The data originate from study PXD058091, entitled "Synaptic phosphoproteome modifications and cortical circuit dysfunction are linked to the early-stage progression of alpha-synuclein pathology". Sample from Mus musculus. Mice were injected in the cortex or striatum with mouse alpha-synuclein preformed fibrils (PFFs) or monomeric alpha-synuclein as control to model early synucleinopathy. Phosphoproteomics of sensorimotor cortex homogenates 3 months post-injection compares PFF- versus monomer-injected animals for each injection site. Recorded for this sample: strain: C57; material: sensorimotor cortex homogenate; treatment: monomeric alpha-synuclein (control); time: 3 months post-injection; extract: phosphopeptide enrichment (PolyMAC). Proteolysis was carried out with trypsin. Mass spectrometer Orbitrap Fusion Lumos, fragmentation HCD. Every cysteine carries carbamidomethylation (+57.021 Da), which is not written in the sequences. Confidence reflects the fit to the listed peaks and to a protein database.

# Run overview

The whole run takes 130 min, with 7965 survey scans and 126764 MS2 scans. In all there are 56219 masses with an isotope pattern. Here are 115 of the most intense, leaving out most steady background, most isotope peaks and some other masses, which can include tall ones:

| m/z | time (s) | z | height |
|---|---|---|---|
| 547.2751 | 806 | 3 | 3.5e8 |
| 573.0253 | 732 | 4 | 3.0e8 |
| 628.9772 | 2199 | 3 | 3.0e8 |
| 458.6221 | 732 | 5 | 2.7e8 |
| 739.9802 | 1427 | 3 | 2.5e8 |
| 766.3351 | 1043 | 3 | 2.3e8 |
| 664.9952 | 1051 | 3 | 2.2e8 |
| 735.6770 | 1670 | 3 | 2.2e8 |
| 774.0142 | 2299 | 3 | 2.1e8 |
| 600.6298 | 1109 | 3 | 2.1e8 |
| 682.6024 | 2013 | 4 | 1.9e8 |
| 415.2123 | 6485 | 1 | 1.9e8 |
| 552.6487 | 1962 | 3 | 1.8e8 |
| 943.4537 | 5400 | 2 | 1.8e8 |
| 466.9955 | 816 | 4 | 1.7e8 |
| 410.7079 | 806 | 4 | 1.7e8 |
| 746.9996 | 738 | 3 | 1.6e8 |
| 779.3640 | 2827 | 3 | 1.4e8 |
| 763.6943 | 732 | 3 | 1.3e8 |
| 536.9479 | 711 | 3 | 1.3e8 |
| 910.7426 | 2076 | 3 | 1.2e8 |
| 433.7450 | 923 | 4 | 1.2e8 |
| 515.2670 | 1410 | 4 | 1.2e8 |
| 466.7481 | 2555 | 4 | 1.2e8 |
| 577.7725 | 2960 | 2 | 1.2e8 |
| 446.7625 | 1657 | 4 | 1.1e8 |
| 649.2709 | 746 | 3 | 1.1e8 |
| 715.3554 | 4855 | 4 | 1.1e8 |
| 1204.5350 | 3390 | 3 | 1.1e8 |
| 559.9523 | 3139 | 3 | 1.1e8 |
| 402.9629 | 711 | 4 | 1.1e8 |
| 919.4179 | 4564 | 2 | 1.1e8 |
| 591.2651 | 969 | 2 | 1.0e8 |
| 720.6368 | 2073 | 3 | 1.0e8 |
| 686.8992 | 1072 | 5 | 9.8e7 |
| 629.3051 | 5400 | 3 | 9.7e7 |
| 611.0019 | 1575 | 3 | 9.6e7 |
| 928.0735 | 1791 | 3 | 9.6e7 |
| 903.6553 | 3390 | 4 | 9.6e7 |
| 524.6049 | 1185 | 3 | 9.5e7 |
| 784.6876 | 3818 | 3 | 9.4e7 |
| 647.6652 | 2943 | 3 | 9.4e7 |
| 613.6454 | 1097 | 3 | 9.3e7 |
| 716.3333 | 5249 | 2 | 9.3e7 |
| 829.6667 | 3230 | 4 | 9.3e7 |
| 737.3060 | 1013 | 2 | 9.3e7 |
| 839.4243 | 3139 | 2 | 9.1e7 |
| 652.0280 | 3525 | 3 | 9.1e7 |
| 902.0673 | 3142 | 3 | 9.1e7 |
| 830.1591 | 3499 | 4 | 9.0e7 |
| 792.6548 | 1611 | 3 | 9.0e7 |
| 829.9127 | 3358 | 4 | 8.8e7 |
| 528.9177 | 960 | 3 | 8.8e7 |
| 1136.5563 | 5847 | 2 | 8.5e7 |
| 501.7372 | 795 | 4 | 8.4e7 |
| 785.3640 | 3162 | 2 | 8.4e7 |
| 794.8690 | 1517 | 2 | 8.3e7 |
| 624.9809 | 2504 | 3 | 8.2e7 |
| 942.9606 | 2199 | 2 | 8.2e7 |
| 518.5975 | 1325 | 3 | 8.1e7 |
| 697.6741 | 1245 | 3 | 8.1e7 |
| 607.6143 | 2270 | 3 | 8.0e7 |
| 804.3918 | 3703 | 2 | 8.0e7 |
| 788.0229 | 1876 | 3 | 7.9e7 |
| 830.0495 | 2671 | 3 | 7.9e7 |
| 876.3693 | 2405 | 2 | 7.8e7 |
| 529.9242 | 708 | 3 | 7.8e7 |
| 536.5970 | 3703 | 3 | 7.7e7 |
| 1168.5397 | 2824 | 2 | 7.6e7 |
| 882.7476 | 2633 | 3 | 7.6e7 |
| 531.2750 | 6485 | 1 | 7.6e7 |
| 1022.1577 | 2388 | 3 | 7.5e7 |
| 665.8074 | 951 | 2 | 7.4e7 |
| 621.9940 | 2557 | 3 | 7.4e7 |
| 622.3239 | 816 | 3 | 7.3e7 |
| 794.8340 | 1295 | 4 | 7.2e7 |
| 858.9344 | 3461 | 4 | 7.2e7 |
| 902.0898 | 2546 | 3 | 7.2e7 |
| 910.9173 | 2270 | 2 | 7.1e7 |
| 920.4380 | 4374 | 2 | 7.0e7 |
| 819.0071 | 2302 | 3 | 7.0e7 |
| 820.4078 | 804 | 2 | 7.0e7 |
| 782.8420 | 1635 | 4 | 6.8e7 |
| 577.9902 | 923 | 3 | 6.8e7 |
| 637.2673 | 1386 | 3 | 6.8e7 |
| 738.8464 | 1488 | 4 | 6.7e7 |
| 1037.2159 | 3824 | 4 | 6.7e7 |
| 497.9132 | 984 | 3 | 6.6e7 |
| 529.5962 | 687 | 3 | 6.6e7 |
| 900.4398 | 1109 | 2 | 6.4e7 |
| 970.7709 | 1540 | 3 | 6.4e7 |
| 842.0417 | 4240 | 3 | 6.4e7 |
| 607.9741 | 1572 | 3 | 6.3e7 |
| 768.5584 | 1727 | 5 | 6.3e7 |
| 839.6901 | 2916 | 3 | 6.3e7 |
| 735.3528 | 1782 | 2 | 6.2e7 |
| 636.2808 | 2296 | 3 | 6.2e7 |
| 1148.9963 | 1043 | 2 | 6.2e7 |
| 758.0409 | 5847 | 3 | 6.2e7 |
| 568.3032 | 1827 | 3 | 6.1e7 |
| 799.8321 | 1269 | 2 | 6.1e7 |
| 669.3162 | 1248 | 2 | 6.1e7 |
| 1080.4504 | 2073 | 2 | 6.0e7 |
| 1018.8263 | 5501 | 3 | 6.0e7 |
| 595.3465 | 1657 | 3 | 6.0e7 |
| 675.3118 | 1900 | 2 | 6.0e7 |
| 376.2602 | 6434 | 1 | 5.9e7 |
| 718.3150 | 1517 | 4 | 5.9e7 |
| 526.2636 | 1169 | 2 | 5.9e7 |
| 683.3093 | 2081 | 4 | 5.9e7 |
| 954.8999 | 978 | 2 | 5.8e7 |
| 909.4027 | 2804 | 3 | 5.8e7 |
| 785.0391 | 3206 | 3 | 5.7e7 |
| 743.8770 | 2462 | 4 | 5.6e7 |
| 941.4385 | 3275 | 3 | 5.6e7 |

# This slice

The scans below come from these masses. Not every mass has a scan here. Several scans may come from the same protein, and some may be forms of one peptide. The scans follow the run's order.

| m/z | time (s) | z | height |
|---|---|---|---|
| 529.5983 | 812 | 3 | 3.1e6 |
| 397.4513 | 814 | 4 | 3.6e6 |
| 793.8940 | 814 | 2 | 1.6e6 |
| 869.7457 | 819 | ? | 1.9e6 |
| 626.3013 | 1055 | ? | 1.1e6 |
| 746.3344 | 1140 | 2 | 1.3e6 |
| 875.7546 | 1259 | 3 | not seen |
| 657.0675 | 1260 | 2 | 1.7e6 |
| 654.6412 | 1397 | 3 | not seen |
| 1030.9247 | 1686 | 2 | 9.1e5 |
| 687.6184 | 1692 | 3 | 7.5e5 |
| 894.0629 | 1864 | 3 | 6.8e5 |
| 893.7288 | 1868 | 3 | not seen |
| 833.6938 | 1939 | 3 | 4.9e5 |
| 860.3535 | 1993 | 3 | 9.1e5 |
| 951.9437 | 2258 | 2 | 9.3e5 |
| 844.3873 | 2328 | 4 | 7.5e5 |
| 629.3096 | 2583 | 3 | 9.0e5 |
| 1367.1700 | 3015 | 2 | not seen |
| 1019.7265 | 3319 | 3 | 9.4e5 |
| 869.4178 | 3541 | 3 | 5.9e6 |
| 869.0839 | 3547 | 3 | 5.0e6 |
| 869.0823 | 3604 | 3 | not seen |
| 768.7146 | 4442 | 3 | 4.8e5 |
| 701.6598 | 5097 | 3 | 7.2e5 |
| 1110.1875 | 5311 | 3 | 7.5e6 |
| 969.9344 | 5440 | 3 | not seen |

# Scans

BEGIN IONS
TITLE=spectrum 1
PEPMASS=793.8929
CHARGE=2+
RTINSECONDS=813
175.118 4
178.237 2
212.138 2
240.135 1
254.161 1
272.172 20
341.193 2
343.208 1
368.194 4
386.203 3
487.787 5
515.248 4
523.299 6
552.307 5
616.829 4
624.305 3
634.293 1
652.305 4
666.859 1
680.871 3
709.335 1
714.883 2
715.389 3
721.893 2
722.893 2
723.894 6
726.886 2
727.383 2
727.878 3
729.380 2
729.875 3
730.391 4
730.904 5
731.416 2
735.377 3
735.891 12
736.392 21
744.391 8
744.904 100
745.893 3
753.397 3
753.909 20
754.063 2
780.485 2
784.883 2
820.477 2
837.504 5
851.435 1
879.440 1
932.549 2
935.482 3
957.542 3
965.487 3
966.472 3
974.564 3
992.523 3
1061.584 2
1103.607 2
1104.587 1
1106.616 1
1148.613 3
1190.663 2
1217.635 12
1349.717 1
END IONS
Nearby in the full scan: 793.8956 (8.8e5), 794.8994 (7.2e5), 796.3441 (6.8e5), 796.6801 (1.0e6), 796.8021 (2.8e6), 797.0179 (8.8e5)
Labelled peaks: 175.118: y1 | 272.172: y2 | 935.482: y8 | 729.875: y12^2+ | 386.203: b4 | 515.248: b5 | 652.305: b6 | 709.335: b7 | 879.440: b9 | 992.523: b10 | 1148.613: b11 | 254.161: y2-H2O | 341.193: y3-H3PO4 | 780.485: y7-H3PO4 | 837.504: y8-H3PO4 | 974.564: y9-H3PO4 | 487.787: y9-H3PO4^2+ | 1103.607: y10-H3PO4 | 552.307: y10-H3PO4^2+ | 616.829: y11-H3PO4^2+ | 680.871: y12-H3PO4^2+ | 240.135: b3-NH3 | 368.194: b4-H2O | 634.293: b6-H2O | 1217.635: b12-H3PO4 | 851.435: a9 | 744.904: parent-H3PO4^2+ | 784.883: parent-H2O^2+
Likeliest peptide: GAKEEHGGLIRS(+79.97)PR
Confidence: secure, 99%

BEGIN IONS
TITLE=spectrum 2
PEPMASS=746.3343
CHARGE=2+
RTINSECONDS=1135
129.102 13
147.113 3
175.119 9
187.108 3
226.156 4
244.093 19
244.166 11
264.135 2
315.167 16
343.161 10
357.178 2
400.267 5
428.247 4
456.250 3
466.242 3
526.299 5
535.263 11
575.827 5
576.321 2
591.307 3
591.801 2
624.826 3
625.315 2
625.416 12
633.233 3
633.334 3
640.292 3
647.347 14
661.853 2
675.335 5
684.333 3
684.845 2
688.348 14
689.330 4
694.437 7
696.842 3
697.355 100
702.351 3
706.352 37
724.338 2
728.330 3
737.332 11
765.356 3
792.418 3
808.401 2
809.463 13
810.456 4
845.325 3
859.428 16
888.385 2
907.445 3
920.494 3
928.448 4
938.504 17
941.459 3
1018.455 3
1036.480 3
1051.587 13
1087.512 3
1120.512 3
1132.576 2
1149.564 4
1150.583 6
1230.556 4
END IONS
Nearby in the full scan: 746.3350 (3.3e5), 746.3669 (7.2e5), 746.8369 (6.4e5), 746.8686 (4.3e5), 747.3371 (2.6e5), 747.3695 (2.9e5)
Labelled peaks: 175.119: y1 | 647.347: y6 | 859.428: y8 | 640.292: y11^2+ | 466.242: b4 | 633.233: b5 | 845.325: b7 | 315.167: y6-H2O^2+ | 928.448: y9-H3PO4 | 591.307: y11-H3PO4^2+ | 535.263: b5-H3PO4 | 1120.512: b11-H3PO4 | 737.332: parent-H2O^2+
Likeliest peptide: (-17.03)-QTPRS(+79.97)PDSTANVR
Confidence: secure, 98%

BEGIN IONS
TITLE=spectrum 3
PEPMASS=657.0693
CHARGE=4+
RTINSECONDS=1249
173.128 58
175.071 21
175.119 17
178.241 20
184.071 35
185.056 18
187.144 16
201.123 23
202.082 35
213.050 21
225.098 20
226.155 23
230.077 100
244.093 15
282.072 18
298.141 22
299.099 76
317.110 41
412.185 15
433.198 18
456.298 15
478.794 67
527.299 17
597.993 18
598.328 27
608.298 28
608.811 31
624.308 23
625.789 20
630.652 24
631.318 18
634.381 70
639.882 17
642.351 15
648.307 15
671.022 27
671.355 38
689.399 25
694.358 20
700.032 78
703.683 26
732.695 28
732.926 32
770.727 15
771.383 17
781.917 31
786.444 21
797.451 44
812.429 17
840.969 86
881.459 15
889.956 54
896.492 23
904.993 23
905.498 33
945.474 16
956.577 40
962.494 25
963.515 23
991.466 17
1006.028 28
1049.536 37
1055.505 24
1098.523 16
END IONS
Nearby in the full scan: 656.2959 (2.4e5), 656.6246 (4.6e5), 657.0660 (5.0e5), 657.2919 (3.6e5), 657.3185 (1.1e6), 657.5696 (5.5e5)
Labelled peaks: 634.381: y5 | 956.577: y8 | 478.794: y8^2+ | 781.917: y13^2+ | 889.956: y15^2+ | 703.683: y18^3+ | 1098.523: y19^2+ | 732.695: y19^3+ | 230.077: b2 | 317.110: b3 | 226.155: y2-H2O | 639.882: y11-H3PO4^2+ | 732.926: y13-H3PO4^2+ | 797.451: y14-H3PO4^2+ | 840.969: y15-H3PO4^2+ | 881.459: y15-NH3^2+ | 904.993: y16-H3PO4^2+ | 945.474: y16-NH3^2+ | 1006.028: y18-H3PO4^2+ | 1049.536: y19-H3PO4^2+ | 213.050: b2-NH3 | 299.099: b3-H2O | 412.185: b4-H2O | 202.082: a2 | 173.128: internal-SL-CO | 175.071: internal-SS | 201.123: internal-SL | 244.093: internal-DQ | 905.498: y16-H3PO4^2+ isotope
Likeliest peptide: NDSLSSDQSESVRPS(+79.97)PPKPHRPK
Confidence: probable, 95%

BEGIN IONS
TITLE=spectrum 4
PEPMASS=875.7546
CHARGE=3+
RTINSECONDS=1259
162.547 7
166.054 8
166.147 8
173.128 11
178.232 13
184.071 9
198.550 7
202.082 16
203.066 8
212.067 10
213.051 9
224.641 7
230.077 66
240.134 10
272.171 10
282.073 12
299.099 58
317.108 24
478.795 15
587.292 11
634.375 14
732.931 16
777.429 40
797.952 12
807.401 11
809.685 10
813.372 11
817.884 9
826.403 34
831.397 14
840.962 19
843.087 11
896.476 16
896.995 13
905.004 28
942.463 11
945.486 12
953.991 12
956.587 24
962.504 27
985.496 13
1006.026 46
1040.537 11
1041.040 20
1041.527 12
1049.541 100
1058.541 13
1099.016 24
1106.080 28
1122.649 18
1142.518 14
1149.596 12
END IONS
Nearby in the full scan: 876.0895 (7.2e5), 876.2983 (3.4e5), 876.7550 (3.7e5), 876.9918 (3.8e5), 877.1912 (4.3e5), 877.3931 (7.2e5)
The same neutral mass as scan 3, in a different charge state and at about the same time. Shared peaks include scan 3's b2, b3, y5, y8 and y8^2+.
Labelled peaks: 634.375: y5 | 956.587: y8 | 478.795: y8^2+ | 953.991: y16^2+ | 230.077: b2 | 317.108: b3 | 1122.649: y10-H3PO4 | 732.931: y13-H3PO4^2+ | 840.962: y15-H3PO4^2+ | 905.004: y16-H3PO4^2+ | 945.486: y16-NH3^2+ | 962.504: y17-H3PO4^2+ | 1006.026: y18-H3PO4^2+ | 1049.541: y19-H3PO4^2+ | 1106.080: y20-H3PO4^2+ | 1149.596: y21-H3PO4^2+ | 212.067: b2-H2O | 213.051: b2-NH3 | 299.099: b3-H2O | 202.082: a2 | 843.087: parent-H3PO4^3+ | 203.066: internal-DS
Likeliest peptide: NDSLSSDQSESVRPS(+79.97)PPKPHRPK
Confidence: probable, 95%

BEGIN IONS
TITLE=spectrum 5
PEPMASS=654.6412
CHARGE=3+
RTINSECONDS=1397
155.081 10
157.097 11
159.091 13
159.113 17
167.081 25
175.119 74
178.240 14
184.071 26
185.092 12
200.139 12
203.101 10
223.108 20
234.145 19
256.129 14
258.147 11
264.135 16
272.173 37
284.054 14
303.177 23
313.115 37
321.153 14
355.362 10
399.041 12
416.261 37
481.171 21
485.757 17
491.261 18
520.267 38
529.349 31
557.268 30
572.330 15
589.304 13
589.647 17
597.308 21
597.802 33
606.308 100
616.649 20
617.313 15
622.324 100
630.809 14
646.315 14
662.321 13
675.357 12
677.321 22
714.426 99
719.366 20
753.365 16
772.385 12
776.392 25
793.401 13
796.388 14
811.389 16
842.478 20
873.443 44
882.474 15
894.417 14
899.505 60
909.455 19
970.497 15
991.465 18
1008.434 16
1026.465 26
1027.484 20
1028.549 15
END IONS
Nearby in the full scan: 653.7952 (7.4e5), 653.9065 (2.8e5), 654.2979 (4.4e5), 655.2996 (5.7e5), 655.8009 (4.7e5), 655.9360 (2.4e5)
Labelled peaks: 175.119: y1 | 719.366: y5 | 776.392: y6 | 873.443: y7 | 970.497: y8 | 485.757: y8^2+ | 313.115: b5^2+ | 894.417: b15^2+
Likeliest peptide: AES(+79.97)EKPNRPPGFYPHR
Confidence: favoured, 65%

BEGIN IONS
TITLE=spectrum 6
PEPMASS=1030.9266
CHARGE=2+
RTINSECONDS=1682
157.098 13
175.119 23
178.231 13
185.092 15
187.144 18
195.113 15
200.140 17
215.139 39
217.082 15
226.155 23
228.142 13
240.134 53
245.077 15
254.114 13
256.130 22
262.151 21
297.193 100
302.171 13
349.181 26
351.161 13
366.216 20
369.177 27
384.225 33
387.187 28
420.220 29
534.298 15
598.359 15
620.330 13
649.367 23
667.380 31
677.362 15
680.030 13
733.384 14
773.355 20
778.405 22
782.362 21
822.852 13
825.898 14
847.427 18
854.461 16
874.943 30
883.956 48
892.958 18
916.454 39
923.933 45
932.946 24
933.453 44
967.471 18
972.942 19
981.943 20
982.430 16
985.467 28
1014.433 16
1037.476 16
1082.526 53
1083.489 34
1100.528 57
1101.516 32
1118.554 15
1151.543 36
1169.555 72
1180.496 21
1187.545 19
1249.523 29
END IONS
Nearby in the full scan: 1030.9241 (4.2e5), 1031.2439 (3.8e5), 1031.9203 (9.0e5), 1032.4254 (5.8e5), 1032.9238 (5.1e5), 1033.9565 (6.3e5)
Labelled peaks: 175.119: y1 | 262.151: y2 | 349.181: y3 | 420.220: y4 | 620.330: y6 | 677.362: y7 | 778.405: y8 | 215.139: b2 | 302.171: b3 | 598.359: b6 | 847.427: y9-H3PO4 | 1014.433: y10-H3PO4 | 667.380: b7-H3PO4 | 187.144: a2
Likeliest peptide: TLSPAKS(+79.97)PSS(+79.97)S(+79.97)TGSIASSR
Confidence: favoured, 70%
Alternative assignments: TLSPAKS(+79.97)PS(+79.97)SS(+79.97)TGSIASSR (outside chance, 20%)
Positional isomers that this scan does not fully resolve.

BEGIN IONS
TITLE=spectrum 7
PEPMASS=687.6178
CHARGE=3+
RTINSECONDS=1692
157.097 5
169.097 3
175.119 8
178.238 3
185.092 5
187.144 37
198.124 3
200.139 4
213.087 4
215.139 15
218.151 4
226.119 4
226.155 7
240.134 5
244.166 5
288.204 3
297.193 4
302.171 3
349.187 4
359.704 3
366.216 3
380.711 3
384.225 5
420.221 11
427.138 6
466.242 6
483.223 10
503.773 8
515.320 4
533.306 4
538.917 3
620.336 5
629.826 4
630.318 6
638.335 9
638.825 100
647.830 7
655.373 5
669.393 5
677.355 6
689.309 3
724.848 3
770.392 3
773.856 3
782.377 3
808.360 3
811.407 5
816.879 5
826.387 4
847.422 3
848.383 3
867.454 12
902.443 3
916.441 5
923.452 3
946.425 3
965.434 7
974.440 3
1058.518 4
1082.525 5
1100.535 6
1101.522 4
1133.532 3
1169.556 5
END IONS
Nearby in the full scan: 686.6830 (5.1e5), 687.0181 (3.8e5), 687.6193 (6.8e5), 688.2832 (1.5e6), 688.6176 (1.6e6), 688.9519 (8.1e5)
Labelled peaks: 175.119: y1 | 349.187: y3 | 420.221: y4 | 533.306: y5 | 620.336: y6 | 677.355: y7 | 215.139: b2 | 302.171: b3 | 847.422: y9-H3PO4 | 187.144: a2 | 297.193: internal-PAK | 384.225: internal-SPAK
Likeliest peptide: TLSPAKS(+79.97)PSS(+79.97)S(+79.97)TGSIASSR
Confidence: outside chance, 15%
Alternative assignments: TLSPAKS(+79.97)PS(+79.97)SS(+79.97)TGSIASSR (outside chance, 15%); TLS(+79.97)PAKS(+79.97)PSSS(+79.97)TGSIASSR (outside chance, 10%); TLSPAKS(+79.97)PSS(+79.97)ST(+79.97)GSIASSR (outside chance, 10%)
Positional isomers that this scan does not fully resolve.

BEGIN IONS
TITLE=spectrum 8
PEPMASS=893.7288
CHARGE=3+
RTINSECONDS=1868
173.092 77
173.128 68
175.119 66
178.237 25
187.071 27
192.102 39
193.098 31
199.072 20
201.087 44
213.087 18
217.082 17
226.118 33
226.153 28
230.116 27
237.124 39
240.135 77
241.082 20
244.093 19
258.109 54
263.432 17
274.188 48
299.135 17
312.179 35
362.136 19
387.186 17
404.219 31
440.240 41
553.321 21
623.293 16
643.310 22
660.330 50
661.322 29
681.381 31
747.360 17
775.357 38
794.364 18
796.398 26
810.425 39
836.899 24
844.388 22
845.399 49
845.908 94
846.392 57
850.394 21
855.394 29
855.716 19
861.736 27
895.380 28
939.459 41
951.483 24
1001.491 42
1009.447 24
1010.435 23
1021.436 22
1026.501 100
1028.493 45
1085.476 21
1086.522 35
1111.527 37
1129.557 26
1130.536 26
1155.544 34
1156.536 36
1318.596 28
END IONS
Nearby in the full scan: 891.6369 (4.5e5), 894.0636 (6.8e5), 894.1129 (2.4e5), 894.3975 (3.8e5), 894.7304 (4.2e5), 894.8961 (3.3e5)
Labelled peaks: 175.119: y1 | 274.188: y2 | 660.330: y5 | 775.357: y6 | 846.392: y7 | 201.087: b2 | 258.109: b3 | 1010.435: b18^2+ | 643.310: y5-NH3 | 1028.493: y9-H3PO4 | 1129.557: y10-H3PO4 | 173.092: a2 | 230.116: a3
Likeliest peptide: AEGYEKTDDVSEKTS(+79.97)LADQEEVR
Confidence: favoured, 80%
Alternative assignments: AEGYEKTDDVSEKT(+79.97)SLADQEEVR (outside chance, 10%)
Positional isomers that this scan does not fully resolve.

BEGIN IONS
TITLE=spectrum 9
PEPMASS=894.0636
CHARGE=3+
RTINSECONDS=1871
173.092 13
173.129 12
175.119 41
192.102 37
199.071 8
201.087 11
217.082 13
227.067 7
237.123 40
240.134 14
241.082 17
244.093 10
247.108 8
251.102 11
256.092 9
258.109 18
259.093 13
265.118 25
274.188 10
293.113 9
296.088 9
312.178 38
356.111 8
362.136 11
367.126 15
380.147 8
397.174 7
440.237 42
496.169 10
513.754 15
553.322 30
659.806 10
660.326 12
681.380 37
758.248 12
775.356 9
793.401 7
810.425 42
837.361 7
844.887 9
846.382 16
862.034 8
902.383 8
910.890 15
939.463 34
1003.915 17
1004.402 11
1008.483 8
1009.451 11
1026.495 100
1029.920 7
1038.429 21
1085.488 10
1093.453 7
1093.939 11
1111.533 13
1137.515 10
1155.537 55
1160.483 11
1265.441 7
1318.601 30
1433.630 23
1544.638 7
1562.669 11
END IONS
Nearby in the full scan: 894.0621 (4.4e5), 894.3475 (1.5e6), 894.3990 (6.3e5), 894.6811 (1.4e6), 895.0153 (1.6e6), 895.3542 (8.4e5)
Labelled peaks: 175.119: y1 | 274.188: y2 | 660.326: y5 | 775.356: y6 | 201.087: b2 | 258.109: b3 | 173.092: a2
Likeliest peptide: AEGYEKTDDVSEKTS(+79.97)LADQEEVR as its M+1 isotope
Confidence: uncertain, 40%
Alternative assignments: AEGYEKTDDVSEKT(+79.97)SLADQEEVR as its M+1 isotope (outside chance, 25%); AEGY(+79.97)EKTDDVSEKTSLADQEEVR as its M+1 isotope (outside chance, 10%); AEGYEKTDDVS(+79.97)EKTSLADQEEVR as its M+1 isotope (outside chance, 5%)
Positional isomers that this scan does not fully resolve.

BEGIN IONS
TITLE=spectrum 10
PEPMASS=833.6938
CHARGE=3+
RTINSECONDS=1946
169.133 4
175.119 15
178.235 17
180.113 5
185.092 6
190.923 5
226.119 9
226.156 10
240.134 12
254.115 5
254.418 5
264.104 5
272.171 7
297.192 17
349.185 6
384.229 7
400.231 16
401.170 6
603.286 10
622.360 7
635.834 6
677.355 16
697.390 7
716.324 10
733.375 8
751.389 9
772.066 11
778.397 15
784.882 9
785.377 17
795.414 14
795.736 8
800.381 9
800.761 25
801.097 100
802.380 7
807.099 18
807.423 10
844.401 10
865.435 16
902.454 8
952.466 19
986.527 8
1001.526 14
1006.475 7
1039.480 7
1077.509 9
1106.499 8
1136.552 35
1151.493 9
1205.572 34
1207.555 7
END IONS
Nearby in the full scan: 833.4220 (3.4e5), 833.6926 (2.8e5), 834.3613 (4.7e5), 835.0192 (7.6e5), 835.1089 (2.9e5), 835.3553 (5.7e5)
Labelled peaks: 175.119: y1 | 349.185: y3 | 677.355: y7 | 778.397: y8 | 865.435: y9 | 952.466: y10 | 1136.552: y12 | 716.324: y14^2+ | 1205.572: y13-H3PO4 | 603.286: y13-H3PO4^2+ | 751.389: y16-H3PO4^2+ | 1006.475: y20-H3PO4^2+ | 297.192: internal-PAK
Likeliest peptide: SNSTETLS(+79.97)PAKS(+79.97)PSSSTGSIASSR
Confidence: uncertain, 60%
Alternative assignments: SNSTET(+79.97)LSPAKS(+79.97)PSSSTGSIASSR (outside chance, 10%); S(+79.97)NSTETLSPAKS(+79.97)PSSSTGSIASSR (outside chance, 5%); SNS(+79.97)TETLSPAKS(+79.97)PSSSTGSIASSR (outside chance, 5%)
Positional isomers that this scan does not fully resolve.

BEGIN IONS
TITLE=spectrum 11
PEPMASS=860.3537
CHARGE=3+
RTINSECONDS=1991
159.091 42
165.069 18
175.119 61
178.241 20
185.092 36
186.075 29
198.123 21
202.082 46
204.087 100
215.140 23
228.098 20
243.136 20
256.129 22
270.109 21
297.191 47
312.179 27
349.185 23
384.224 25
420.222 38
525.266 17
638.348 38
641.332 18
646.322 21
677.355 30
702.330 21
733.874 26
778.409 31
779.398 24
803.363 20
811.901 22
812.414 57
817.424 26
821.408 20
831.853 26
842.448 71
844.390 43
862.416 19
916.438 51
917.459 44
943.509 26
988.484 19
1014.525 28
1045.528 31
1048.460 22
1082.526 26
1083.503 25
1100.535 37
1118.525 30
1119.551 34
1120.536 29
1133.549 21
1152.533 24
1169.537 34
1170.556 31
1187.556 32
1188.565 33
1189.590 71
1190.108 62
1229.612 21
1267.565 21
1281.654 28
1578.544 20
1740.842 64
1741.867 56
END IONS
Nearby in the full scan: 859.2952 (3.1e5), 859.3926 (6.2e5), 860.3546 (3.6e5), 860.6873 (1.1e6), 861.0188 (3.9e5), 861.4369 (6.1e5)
Labelled peaks: 175.119: y1 | 349.185: y3 | 420.222: y4 | 677.355: y7 | 778.409: y8 | 202.082: b2
Likeliest peptide: SNS(+79.97)TET(+79.97)LSPAKS(+79.97)PSSSTGSIASSR
Confidence: outside chance, 5%
Alternative assignments: SNS(+79.97)TET(+79.97)LSPAKSPSSS(+79.97)TGSIASSR (outside chance, 5%); SNST(+79.97)ET(+79.97)LSPAKS(+79.97)PSSSTGSIASSR (outside chance, 5%); SNS(+79.97)TET(+79.97)LS(+79.97)PAKSPSSSTGSIASSR (outside chance, 5%)
Positional isomers that this scan does not fully resolve.

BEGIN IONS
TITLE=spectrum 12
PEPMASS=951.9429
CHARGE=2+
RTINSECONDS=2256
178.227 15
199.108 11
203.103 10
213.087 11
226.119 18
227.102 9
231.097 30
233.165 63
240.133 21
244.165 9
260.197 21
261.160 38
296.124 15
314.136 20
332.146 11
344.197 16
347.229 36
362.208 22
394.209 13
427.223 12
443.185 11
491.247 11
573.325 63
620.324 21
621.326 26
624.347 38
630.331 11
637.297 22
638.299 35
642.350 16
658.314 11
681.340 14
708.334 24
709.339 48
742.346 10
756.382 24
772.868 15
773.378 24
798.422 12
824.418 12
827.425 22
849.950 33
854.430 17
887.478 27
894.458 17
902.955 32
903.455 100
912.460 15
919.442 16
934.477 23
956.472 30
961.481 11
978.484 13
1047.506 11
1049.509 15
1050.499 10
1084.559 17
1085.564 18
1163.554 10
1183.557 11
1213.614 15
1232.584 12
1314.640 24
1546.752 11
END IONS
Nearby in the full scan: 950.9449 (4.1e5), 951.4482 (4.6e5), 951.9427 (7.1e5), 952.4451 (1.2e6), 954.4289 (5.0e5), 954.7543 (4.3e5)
Labelled peaks: 260.197: y2 | 347.229: y3 | 573.325: y5 | 261.160: b2 | 362.208: b3 | 491.247: b4 | 978.484: b8 | 1049.509: b9 | 1163.554: b10 | 642.350: y6-H3PO4 | 756.382: y7-H3PO4 | 827.425: y8-H3PO4 | 956.472: y9-H3PO4 | 1084.559: y10-H3PO4 | 1213.614: y11-H3PO4 | 1314.640: y12-H3PO4 | 772.868: y14-H3PO4^2+ | 344.197: b3-H2O | 1232.584: b11-H3PO4 | 233.165: a2 | 902.955: parent-H3PO4^2+ | 296.124: internal-PES-H2O | 314.136: internal-PES | 332.146: internal-TET | 1085.564: y10-H3PO4 isotope
Likeliest peptide: LFTETEKEANS(+79.97)PESLK
Confidence: secure, 99%

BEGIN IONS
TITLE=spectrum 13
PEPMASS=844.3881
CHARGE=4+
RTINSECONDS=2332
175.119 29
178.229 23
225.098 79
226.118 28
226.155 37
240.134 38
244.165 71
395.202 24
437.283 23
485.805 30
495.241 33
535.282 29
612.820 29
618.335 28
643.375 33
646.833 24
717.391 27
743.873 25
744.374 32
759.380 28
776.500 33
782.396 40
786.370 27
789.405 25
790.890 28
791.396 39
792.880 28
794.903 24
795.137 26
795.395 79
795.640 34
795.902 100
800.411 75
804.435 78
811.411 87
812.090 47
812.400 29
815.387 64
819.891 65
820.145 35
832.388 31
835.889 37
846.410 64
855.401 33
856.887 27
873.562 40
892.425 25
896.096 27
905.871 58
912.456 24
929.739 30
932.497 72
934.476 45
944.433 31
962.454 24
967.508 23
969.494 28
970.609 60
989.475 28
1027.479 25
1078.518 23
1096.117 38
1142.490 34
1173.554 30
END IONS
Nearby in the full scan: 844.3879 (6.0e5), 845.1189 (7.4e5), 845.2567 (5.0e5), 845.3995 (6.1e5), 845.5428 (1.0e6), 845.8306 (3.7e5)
Labelled peaks: 175.119: y1 | 618.335: y5 | 804.435: y7 | 932.497: y8 | 535.282: y9^2+ | 792.880: y14^2+ | 225.098: b2 | 395.202: b4 | 646.833: y12-H3PO4^2+ | 743.873: y14-H3PO4^2+ | 846.410: b15-H3PO4^2+ | 744.374: y14-H3PO4^2+ isotope
Likeliest peptide: HSGIQDSQKEQDLRS(+79.97)PPS(+79.97)PGHQSVQAFPR as its M+1 isotope
Confidence: uncertain, 55%
Alternative assignments: HSGIQDS(+79.97)QKEQDLRSPPS(+79.97)PGHQSVQAFPR as its M+1 isotope (outside chance, 30%)
Positional isomers that this scan does not fully resolve.

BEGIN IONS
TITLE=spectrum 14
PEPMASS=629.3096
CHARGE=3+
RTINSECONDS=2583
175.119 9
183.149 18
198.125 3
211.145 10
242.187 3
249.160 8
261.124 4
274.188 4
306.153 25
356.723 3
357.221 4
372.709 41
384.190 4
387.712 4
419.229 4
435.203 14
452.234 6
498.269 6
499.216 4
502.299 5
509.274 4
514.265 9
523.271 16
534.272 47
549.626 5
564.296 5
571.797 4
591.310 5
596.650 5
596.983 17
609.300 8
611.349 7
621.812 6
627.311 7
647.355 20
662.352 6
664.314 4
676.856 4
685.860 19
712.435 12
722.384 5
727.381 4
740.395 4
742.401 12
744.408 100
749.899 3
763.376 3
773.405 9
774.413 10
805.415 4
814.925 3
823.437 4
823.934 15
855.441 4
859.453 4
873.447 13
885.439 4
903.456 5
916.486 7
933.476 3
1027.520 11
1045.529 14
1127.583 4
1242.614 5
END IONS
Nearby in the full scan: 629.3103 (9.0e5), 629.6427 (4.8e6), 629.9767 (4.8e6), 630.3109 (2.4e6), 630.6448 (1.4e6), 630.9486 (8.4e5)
Labelled peaks: 175.119: y1 | 274.188: y2 | 502.299: y4 | 1045.529: b10-H3PO4 | 596.650: parent-H3PO4^3+
Likeliest peptide: IVNGSGWVS(+79.97)YQLLDVR
Confidence: outside chance, 30%
Alternative assignments: IVNGSGWVSY(+79.97)QLLDVR (outside chance, 25%)
Positional isomers that this scan does not fully resolve.

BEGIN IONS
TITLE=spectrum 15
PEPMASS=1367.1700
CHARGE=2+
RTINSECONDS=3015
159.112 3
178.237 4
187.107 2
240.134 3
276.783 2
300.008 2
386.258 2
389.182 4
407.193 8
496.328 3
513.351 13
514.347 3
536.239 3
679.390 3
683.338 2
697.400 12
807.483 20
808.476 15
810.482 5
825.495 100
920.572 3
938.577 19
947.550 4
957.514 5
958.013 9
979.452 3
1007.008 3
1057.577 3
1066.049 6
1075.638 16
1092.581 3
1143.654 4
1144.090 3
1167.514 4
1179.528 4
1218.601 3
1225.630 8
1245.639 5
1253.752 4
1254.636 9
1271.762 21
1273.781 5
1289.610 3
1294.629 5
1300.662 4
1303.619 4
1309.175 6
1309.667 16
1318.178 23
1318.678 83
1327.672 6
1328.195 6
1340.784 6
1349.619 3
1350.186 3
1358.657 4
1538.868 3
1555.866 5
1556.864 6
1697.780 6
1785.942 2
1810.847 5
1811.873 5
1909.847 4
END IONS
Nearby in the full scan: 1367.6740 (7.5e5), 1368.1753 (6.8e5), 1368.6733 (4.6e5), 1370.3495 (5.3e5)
Labelled peaks: 513.351: y4 | 825.495: y7 | 938.577: y8 | 1075.638: y9 | 1271.762: y11 | 187.107: b2 | 407.193: b4 | 1167.514: b11 | 496.328: y4-NH3 | 807.483: y7-H2O | 808.476: y7-NH3 | 920.572: y8-H2O | 1253.752: y11-H2O | 1340.784: y12-H3PO4 | 1555.866: y14-H3PO4 | 957.514: y17-H3PO4^2+ | 389.182: b4-H2O | 1697.780: b16-H3PO4 | 1810.847: b17-H3PO4 | 159.112: a2 | 1318.178: parent-H3PO4^2+ | 1358.657: parent-NH3^2+ | 679.390: internal-PSQPIR | 958.013: y17-H3PO4^2+ isotope | 1556.864: y14-H3PO4 isotope
Likeliest peptide: SVYGVTDETQSQS(+79.97)PVHIPSQPIRK
Confidence: probable, 90%

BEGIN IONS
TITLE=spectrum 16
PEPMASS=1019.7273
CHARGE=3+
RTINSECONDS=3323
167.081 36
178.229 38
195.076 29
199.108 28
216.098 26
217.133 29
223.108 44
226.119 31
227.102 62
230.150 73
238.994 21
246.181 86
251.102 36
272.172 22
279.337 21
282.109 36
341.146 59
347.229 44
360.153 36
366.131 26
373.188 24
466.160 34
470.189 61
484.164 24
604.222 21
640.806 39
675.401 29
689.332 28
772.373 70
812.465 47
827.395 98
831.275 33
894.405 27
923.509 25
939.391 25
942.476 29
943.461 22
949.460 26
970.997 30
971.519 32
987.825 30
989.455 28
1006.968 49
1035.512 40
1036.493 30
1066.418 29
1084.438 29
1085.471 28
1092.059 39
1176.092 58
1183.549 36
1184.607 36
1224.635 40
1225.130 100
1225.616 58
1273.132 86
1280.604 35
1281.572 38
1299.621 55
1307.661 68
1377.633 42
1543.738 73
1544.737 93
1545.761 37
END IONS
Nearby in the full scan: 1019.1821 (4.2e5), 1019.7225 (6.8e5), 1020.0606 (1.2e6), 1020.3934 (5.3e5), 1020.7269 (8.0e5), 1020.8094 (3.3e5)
Labelled peaks: 246.181: y2 | 347.229: y3 | 675.401: y6 | 812.465: y7 | 1184.607: y10 | 1299.621: y11 | 1543.738: y13 | 772.373: y13^2+ | 1006.968: y17^2+ | 251.102: b2 | 366.131: b3 | 923.509: y8-NH3 | 223.108: a2 | 341.146: internal-PEN | 360.153: internal-PFD | 470.189: internal-PENE | 604.222: internal-PFDED | 1544.737: y13 isotope
Likeliest peptide: YSDTT(+79.97)DS(+79.97)DPENEPFDEDQHSQITKV
Confidence: outside chance, 35%
Alternative assignments: YSDT(+79.97)TDS(+79.97)DPENEPFDEDQHSQITKV (outside chance, 35%); YSDT(+79.97)T(+79.97)DSDPENEPFDEDQHSQITKV (outside chance, 15%)
Positional isomers that this scan does not fully resolve.

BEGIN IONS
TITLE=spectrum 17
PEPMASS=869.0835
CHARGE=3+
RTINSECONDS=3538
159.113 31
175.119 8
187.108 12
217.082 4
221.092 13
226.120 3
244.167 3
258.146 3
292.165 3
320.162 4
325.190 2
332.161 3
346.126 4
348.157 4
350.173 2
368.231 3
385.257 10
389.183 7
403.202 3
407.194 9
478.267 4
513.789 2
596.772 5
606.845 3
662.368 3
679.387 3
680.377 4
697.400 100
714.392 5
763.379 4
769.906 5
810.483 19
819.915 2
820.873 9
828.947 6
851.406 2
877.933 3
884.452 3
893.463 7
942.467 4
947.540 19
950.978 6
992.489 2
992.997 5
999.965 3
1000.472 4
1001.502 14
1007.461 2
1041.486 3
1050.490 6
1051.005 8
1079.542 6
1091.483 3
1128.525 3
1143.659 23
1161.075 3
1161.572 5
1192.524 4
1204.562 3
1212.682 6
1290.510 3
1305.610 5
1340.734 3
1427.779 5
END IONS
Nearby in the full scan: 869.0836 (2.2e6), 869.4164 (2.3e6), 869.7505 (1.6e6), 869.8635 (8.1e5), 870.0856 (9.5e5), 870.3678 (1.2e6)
Against scan 15, this peptide measures about 128.10 Da lighter. Shared peaks include scan 15's b2 and b4. Shifted by that mass: that scan's y4 to 385.257 (y3 here), y7 to 697.400 (y6 here), y8 to 810.483 (y7 here), y9 to 947.540 (y8 here), y11 to 1143.659 (y10 here).
Labelled peaks: 175.119: y1 | 385.257: y3 | 697.400: y6 | 810.483: y7 | 947.540: y8 | 1143.659: y10 | 763.379: y13^2+ | 877.933: y15^2+ | 942.467: y16^2+ | 999.965: y17^2+ | 1050.490: y18^2+ | 1128.525: y20^2+ | 187.108: b2 | 350.173: b3 | 407.194: b4 | 368.231: y3-NH3 | 292.165: y5-NH3^2+ | 679.387: y6-H2O | 680.377: y6-NH3 | 1212.682: y11-H3PO4 | 606.845: y11-H3PO4^2+ | 1340.734: y12-H3PO4 | 1427.779: y13-H3PO4 | 714.392: y13-H3PO4^2+ | 828.947: y15-H3PO4^2+ | 893.463: y16-H3PO4^2+ | 950.978: y17-H3PO4^2+ | 1001.502: y18-H3PO4^2+ | 1041.486: y18-H2O^2+ | 1079.542: y20-H3PO4^2+ | 1161.075: y21-H3PO4^2+ | 332.161: b3-H2O | 389.183: b4-H2O | 159.113: a2 | 217.082: internal-TD | 221.092: internal-YG | 226.120: internal-QP | 258.146: internal-GVT | 320.162: internal-VYG | 346.126: internal-TDE | 1000.472: y17^2+ isotope | 1161.572: y21-H3PO4^2+ isotope
Likeliest peptide: SVYGVTDETQSQS(+79.97)PVHIPSQPIR
Confidence: secure, 99%

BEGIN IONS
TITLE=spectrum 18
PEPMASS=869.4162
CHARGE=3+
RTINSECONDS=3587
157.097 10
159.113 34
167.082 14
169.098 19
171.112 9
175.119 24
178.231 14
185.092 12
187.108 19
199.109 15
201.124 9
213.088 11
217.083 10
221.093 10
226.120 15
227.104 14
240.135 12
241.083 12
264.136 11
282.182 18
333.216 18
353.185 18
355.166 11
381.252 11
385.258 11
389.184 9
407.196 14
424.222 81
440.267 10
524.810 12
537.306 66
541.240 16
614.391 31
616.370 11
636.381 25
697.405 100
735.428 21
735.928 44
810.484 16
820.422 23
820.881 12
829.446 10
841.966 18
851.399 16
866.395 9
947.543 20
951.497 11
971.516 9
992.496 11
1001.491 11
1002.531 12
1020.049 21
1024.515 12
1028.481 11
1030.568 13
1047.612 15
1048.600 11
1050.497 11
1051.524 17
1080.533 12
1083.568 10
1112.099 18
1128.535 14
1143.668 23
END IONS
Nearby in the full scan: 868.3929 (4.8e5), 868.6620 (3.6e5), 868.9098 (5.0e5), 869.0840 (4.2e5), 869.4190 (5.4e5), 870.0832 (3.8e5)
Labelled peaks: 175.119: y1 | 385.258: y3 | 697.405: y6 | 810.484: y7 | 947.543: y8 | 1143.668: y10 | 1050.497: y18^2+ | 1128.535: y20^2+ | 187.108: b2 | 407.196: b4 | 1001.491: y18-H3PO4^2+ | 169.098: b2-H2O | 389.184: b4-H2O | 159.113: a2
Likeliest peptide: SVYGVTDETQSQS(+79.97)PVHIPSQPIR as its M+1 isotope
Confidence: favoured, 80%
Alternative assignments: SVYGVTDETQS(+79.97)QSPVHIPSQPIR as its M+1 isotope (outside chance, 5%)
Positional isomers that this scan does not fully resolve.

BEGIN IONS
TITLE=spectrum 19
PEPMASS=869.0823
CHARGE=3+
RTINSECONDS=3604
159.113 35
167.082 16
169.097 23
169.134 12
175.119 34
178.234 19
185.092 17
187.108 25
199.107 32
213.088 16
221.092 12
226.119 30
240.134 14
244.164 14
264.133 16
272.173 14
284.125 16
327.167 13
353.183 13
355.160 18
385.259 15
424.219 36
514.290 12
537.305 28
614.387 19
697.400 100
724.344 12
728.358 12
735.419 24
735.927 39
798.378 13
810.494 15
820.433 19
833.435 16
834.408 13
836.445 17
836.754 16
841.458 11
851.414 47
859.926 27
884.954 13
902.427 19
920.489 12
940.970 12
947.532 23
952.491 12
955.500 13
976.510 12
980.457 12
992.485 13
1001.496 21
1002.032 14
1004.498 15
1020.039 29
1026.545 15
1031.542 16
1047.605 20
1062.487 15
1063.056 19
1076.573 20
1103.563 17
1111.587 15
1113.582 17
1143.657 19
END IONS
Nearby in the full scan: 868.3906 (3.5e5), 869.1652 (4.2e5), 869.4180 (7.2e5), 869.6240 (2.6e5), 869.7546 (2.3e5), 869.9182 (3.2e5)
The same precursor as scan 17. Recurring here: scan 17's b2, y1, y3, y6, y7, y8 and y10.
Labelled peaks: 175.119: y1 | 385.259: y3 | 697.400: y6 | 810.494: y7 | 947.532: y8 | 1143.657: y10 | 187.108: b2 | 1001.496: y18-H3PO4^2+ | 169.097: b2-H2O | 1062.487: b10-H2O | 159.113: a2
Likeliest peptide: SVYGVTDETQSQS(+79.97)PVHIPSQPIR
Confidence: favoured, 75%
Alternative assignments: SVYGVTDETQS(+79.97)QSPVHIPSQPIR (outside chance, 5%)
Positional isomers that this scan does not fully resolve.

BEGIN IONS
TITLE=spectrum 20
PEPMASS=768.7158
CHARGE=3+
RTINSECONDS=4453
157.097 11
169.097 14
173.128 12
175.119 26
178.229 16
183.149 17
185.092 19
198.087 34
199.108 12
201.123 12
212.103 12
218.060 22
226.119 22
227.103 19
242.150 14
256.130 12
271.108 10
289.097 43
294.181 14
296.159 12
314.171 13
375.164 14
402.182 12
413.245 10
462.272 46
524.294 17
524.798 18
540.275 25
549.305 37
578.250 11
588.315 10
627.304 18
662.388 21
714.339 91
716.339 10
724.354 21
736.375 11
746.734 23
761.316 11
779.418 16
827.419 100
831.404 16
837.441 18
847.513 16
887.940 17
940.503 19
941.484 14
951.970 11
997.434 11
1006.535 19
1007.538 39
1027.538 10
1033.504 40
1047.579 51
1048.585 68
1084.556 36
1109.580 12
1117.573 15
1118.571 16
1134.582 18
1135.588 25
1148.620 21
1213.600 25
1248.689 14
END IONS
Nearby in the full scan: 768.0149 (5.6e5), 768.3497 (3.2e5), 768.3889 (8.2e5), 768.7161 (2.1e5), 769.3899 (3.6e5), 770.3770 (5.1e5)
Labelled peaks: 175.119: y1 | 540.275: y4 | 627.304: y5 | 714.339: y6 | 827.419: y7 | 940.503: y8 | 1027.538: y9 | 1084.556: y10 | 1213.600: y11
Likeliest peptide: RSSAGSLESNVEGSIISSPHMR as its M+3 isotope
Confidence: favoured, 80%
Alternative assignments: RSSAGSLESN(+0.98)VEGSIISSPHMR as its M+2 isotope (outside chance, 5%)
The extra dalton could be deamidation or an isotope peak.

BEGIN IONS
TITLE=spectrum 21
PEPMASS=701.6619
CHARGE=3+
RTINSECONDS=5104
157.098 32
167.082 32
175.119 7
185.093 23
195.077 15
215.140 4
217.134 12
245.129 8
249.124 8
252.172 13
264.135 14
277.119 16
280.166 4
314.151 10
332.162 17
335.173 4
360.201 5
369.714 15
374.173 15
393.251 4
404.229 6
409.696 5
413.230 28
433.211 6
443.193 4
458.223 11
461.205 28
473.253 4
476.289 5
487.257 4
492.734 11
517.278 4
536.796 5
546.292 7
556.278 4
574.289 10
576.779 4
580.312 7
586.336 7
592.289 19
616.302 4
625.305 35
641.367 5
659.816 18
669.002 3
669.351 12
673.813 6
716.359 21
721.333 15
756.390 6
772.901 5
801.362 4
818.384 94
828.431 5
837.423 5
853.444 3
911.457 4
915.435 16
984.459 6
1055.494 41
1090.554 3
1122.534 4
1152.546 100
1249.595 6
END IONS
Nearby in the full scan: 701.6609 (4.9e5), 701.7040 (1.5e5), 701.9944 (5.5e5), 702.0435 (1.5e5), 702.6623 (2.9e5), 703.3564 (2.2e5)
Labelled peaks: 175.119: y1 | 721.333: y11^2+ | 461.205: b4 | 574.289: b5 | 443.193: b4-H2O | 556.278: b5-H2O | 756.390: b7-H2O | 215.140: a2 | 433.211: a4 | 546.292: a5
Likeliest peptide: ELSMLSLICSCFYPEPR as its M+1 isotope
Confidence: outside chance, 30%

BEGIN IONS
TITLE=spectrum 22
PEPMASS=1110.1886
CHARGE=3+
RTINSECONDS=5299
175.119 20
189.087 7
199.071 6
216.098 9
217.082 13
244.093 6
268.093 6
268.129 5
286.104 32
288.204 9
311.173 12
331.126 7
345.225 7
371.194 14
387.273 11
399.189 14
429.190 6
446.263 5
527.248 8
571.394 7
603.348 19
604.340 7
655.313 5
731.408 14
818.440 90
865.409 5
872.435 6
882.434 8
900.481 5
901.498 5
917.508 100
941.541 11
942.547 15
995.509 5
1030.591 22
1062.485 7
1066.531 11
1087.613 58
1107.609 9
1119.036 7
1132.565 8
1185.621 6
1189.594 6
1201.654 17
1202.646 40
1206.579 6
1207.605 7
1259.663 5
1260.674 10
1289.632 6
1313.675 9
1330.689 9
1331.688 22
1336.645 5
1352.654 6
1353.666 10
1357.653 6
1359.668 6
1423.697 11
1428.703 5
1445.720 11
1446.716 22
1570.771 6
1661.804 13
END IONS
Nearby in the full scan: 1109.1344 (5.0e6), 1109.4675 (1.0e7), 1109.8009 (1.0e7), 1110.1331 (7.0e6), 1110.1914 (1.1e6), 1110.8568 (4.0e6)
Labelled peaks: 175.119: y1 | 288.204: y2 | 387.273: y3 | 603.348: y5 | 731.408: y6 | 818.440: y7 | 917.508: y8 | 1030.591: y9 | 1087.613: y10 | 1201.654: y11 | 1330.689: y12 | 1445.720: y13 | 217.082: b2 | 900.481: y8-NH3 | 1313.675: y12-NH3 | 1428.703: y13-NH3 | 199.071: b2-H2O | 286.104: b3-H3PO4 | 399.189: b4-H3PO4 | 527.248: b5-H3PO4 | 655.313: b6-H3PO4 | 882.434: b8-H3PO4 | 995.509: b9-H3PO4 | 1132.565: b10-H3PO4 | 1189.594: b11-H3PO4 | 1423.697: b13-H3PO4 | 1570.771: b14-H3PO4 | 189.087: a2 | 216.098: internal-SQ | 244.093: internal-QD | 331.126: internal-SQD | 429.190: internal-HGYA
Likeliest peptide: SES(+79.97)LQQNLLHGYAFSQDENGIVSQSEVIR
Confidence: probable, 95%

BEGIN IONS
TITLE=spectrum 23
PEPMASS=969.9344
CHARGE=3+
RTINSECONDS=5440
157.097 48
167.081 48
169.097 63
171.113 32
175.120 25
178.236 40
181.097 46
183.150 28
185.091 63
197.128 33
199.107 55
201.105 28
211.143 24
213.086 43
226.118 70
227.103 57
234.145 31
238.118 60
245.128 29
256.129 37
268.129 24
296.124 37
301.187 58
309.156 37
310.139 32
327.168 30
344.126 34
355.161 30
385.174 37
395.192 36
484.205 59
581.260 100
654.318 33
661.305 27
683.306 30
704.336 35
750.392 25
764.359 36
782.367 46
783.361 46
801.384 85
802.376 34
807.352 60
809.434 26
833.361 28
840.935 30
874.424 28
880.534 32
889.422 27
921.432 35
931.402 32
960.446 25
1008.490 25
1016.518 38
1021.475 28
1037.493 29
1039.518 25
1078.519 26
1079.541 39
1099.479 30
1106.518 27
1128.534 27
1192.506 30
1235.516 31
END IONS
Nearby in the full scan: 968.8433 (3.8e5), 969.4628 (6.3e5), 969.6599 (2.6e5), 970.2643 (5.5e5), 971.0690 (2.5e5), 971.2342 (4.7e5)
Labelled peaks: no ion series assigned
Likeliest peptide: not identified

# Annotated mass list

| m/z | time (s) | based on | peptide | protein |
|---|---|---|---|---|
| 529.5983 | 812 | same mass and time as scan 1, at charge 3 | GAKEEHGGLIRS(+79.97)PR | U2af2 |
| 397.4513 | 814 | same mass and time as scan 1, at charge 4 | GAKEEHGGLIRS(+79.97)PR | U2af2 |
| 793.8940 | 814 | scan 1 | GAKEEHGGLIRS(+79.97)PR | U2af2 |
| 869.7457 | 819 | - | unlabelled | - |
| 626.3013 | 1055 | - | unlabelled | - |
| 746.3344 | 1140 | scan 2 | (-17.03)-QTPRS(+79.97)PDSTANVR | Srgap2 |
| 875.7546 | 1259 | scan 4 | NDSLSSDQSESVRPS(+79.97)PPKPHRPK | Rims1 |
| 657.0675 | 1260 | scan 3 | NDSLSSDQSESVRPS(+79.97)PPKPHRPK | Rims1 |
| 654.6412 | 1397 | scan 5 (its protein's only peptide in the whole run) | AES(+79.97)EKPNRPPGFYPHR (uncertain) | Ankzf1, if the peptide is right (rests on one peptide) |
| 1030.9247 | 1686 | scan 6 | TLSPAKS(+79.97)PSS(+79.97)S(+79.97)TGSIASSR (site uncertain) | Adam22 |
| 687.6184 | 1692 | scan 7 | TLSPAKS(+79.97)PSS(+79.97)S(+79.97)TGSIASSR (only a guess) | Adam22, if the peptide is right |
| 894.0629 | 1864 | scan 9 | AEGYEKTDDVSEKTS(+79.97)LADQEEVR as its M+1 isotope (only a guess) | Atp8a1, if the peptide is right |
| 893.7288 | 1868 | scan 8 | AEGYEKTDDVSEKTS(+79.97)LADQEEVR (site uncertain) | Atp8a1 |
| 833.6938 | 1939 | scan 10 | SNSTETLS(+79.97)PAKS(+79.97)PSSSTGSIASSR (site uncertain) | Adam22 |
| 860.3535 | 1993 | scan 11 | SNS(+79.97)TET(+79.97)LSPAKS(+79.97)PSSSTGSIASSR (only a guess) | Adam22, if the peptide is right |
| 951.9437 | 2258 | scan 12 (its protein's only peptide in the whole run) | LFTETEKEANS(+79.97)PESLK | Syt4 (rests on one peptide) |
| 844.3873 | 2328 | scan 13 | HSGIQDSQKEQDLRS(+79.97)PPS(+79.97)PGHQSVQAFPR as its M+1 isotope (site uncertain) | Aatk |
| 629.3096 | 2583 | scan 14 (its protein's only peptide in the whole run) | IVNGSGWVS(+79.97)YQLLDVR (only a guess) | Icam4, if the peptide is right (rests on one peptide) |
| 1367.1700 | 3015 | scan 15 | SVYGVTDETQSQS(+79.97)PVHIPSQPIRK | Rgs6 |
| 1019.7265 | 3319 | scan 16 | YSDTT(+79.97)DS(+79.97)DPENEPFDEDQHSQITKV (site uncertain) | Pten |
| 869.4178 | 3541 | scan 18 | SVYGVTDETQSQS(+79.97)PVHIPSQPIR as its M+1 isotope (site uncertain) | Rgs6 |
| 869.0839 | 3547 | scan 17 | SVYGVTDETQSQS(+79.97)PVHIPSQPIR | Rgs6 |
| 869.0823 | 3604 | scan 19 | SVYGVTDETQSQS(+79.97)PVHIPSQPIR (site uncertain) | Rgs6 |
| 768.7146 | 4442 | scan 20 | RSSAGSLESNVEGSIISSPHMR as its M+3 isotope (uncertain) | Iqsec1 |
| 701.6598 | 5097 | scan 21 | ELSMLSLICSCFYPEPR as its M+1 isotope (only a guess) | Stmn2, if the peptide is right |
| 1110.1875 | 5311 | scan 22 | SES(+79.97)LQQNLLHGYAFSQDENGIVSQSEVIR | Atp8a1 |
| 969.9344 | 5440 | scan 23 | unlabelled | - |

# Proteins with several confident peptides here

- Scans 6 and 10: 2 peptides of Disintegrin and metalloproteinase domain-containing protein 22 (Adam22, Q9R1V6). These scans cover residues 853-876 of its 904 residues. Scans 7 and 11 may belong here too.
- Scans 8 and 22: 2 peptides of Phospholipid-transporting ATPase IA (Atp8a1, P70704). These scans cover residues 15-37 and 1124-1152 of its 1164 residues. Scan 9 may belong here too.
- Scans 15, 17, 18 and 19: 2 peptides of Regulator of G-protein signaling 6 (Rgs6, Q9Z2H2). These scans cover residues 232-255 of its 472 residues.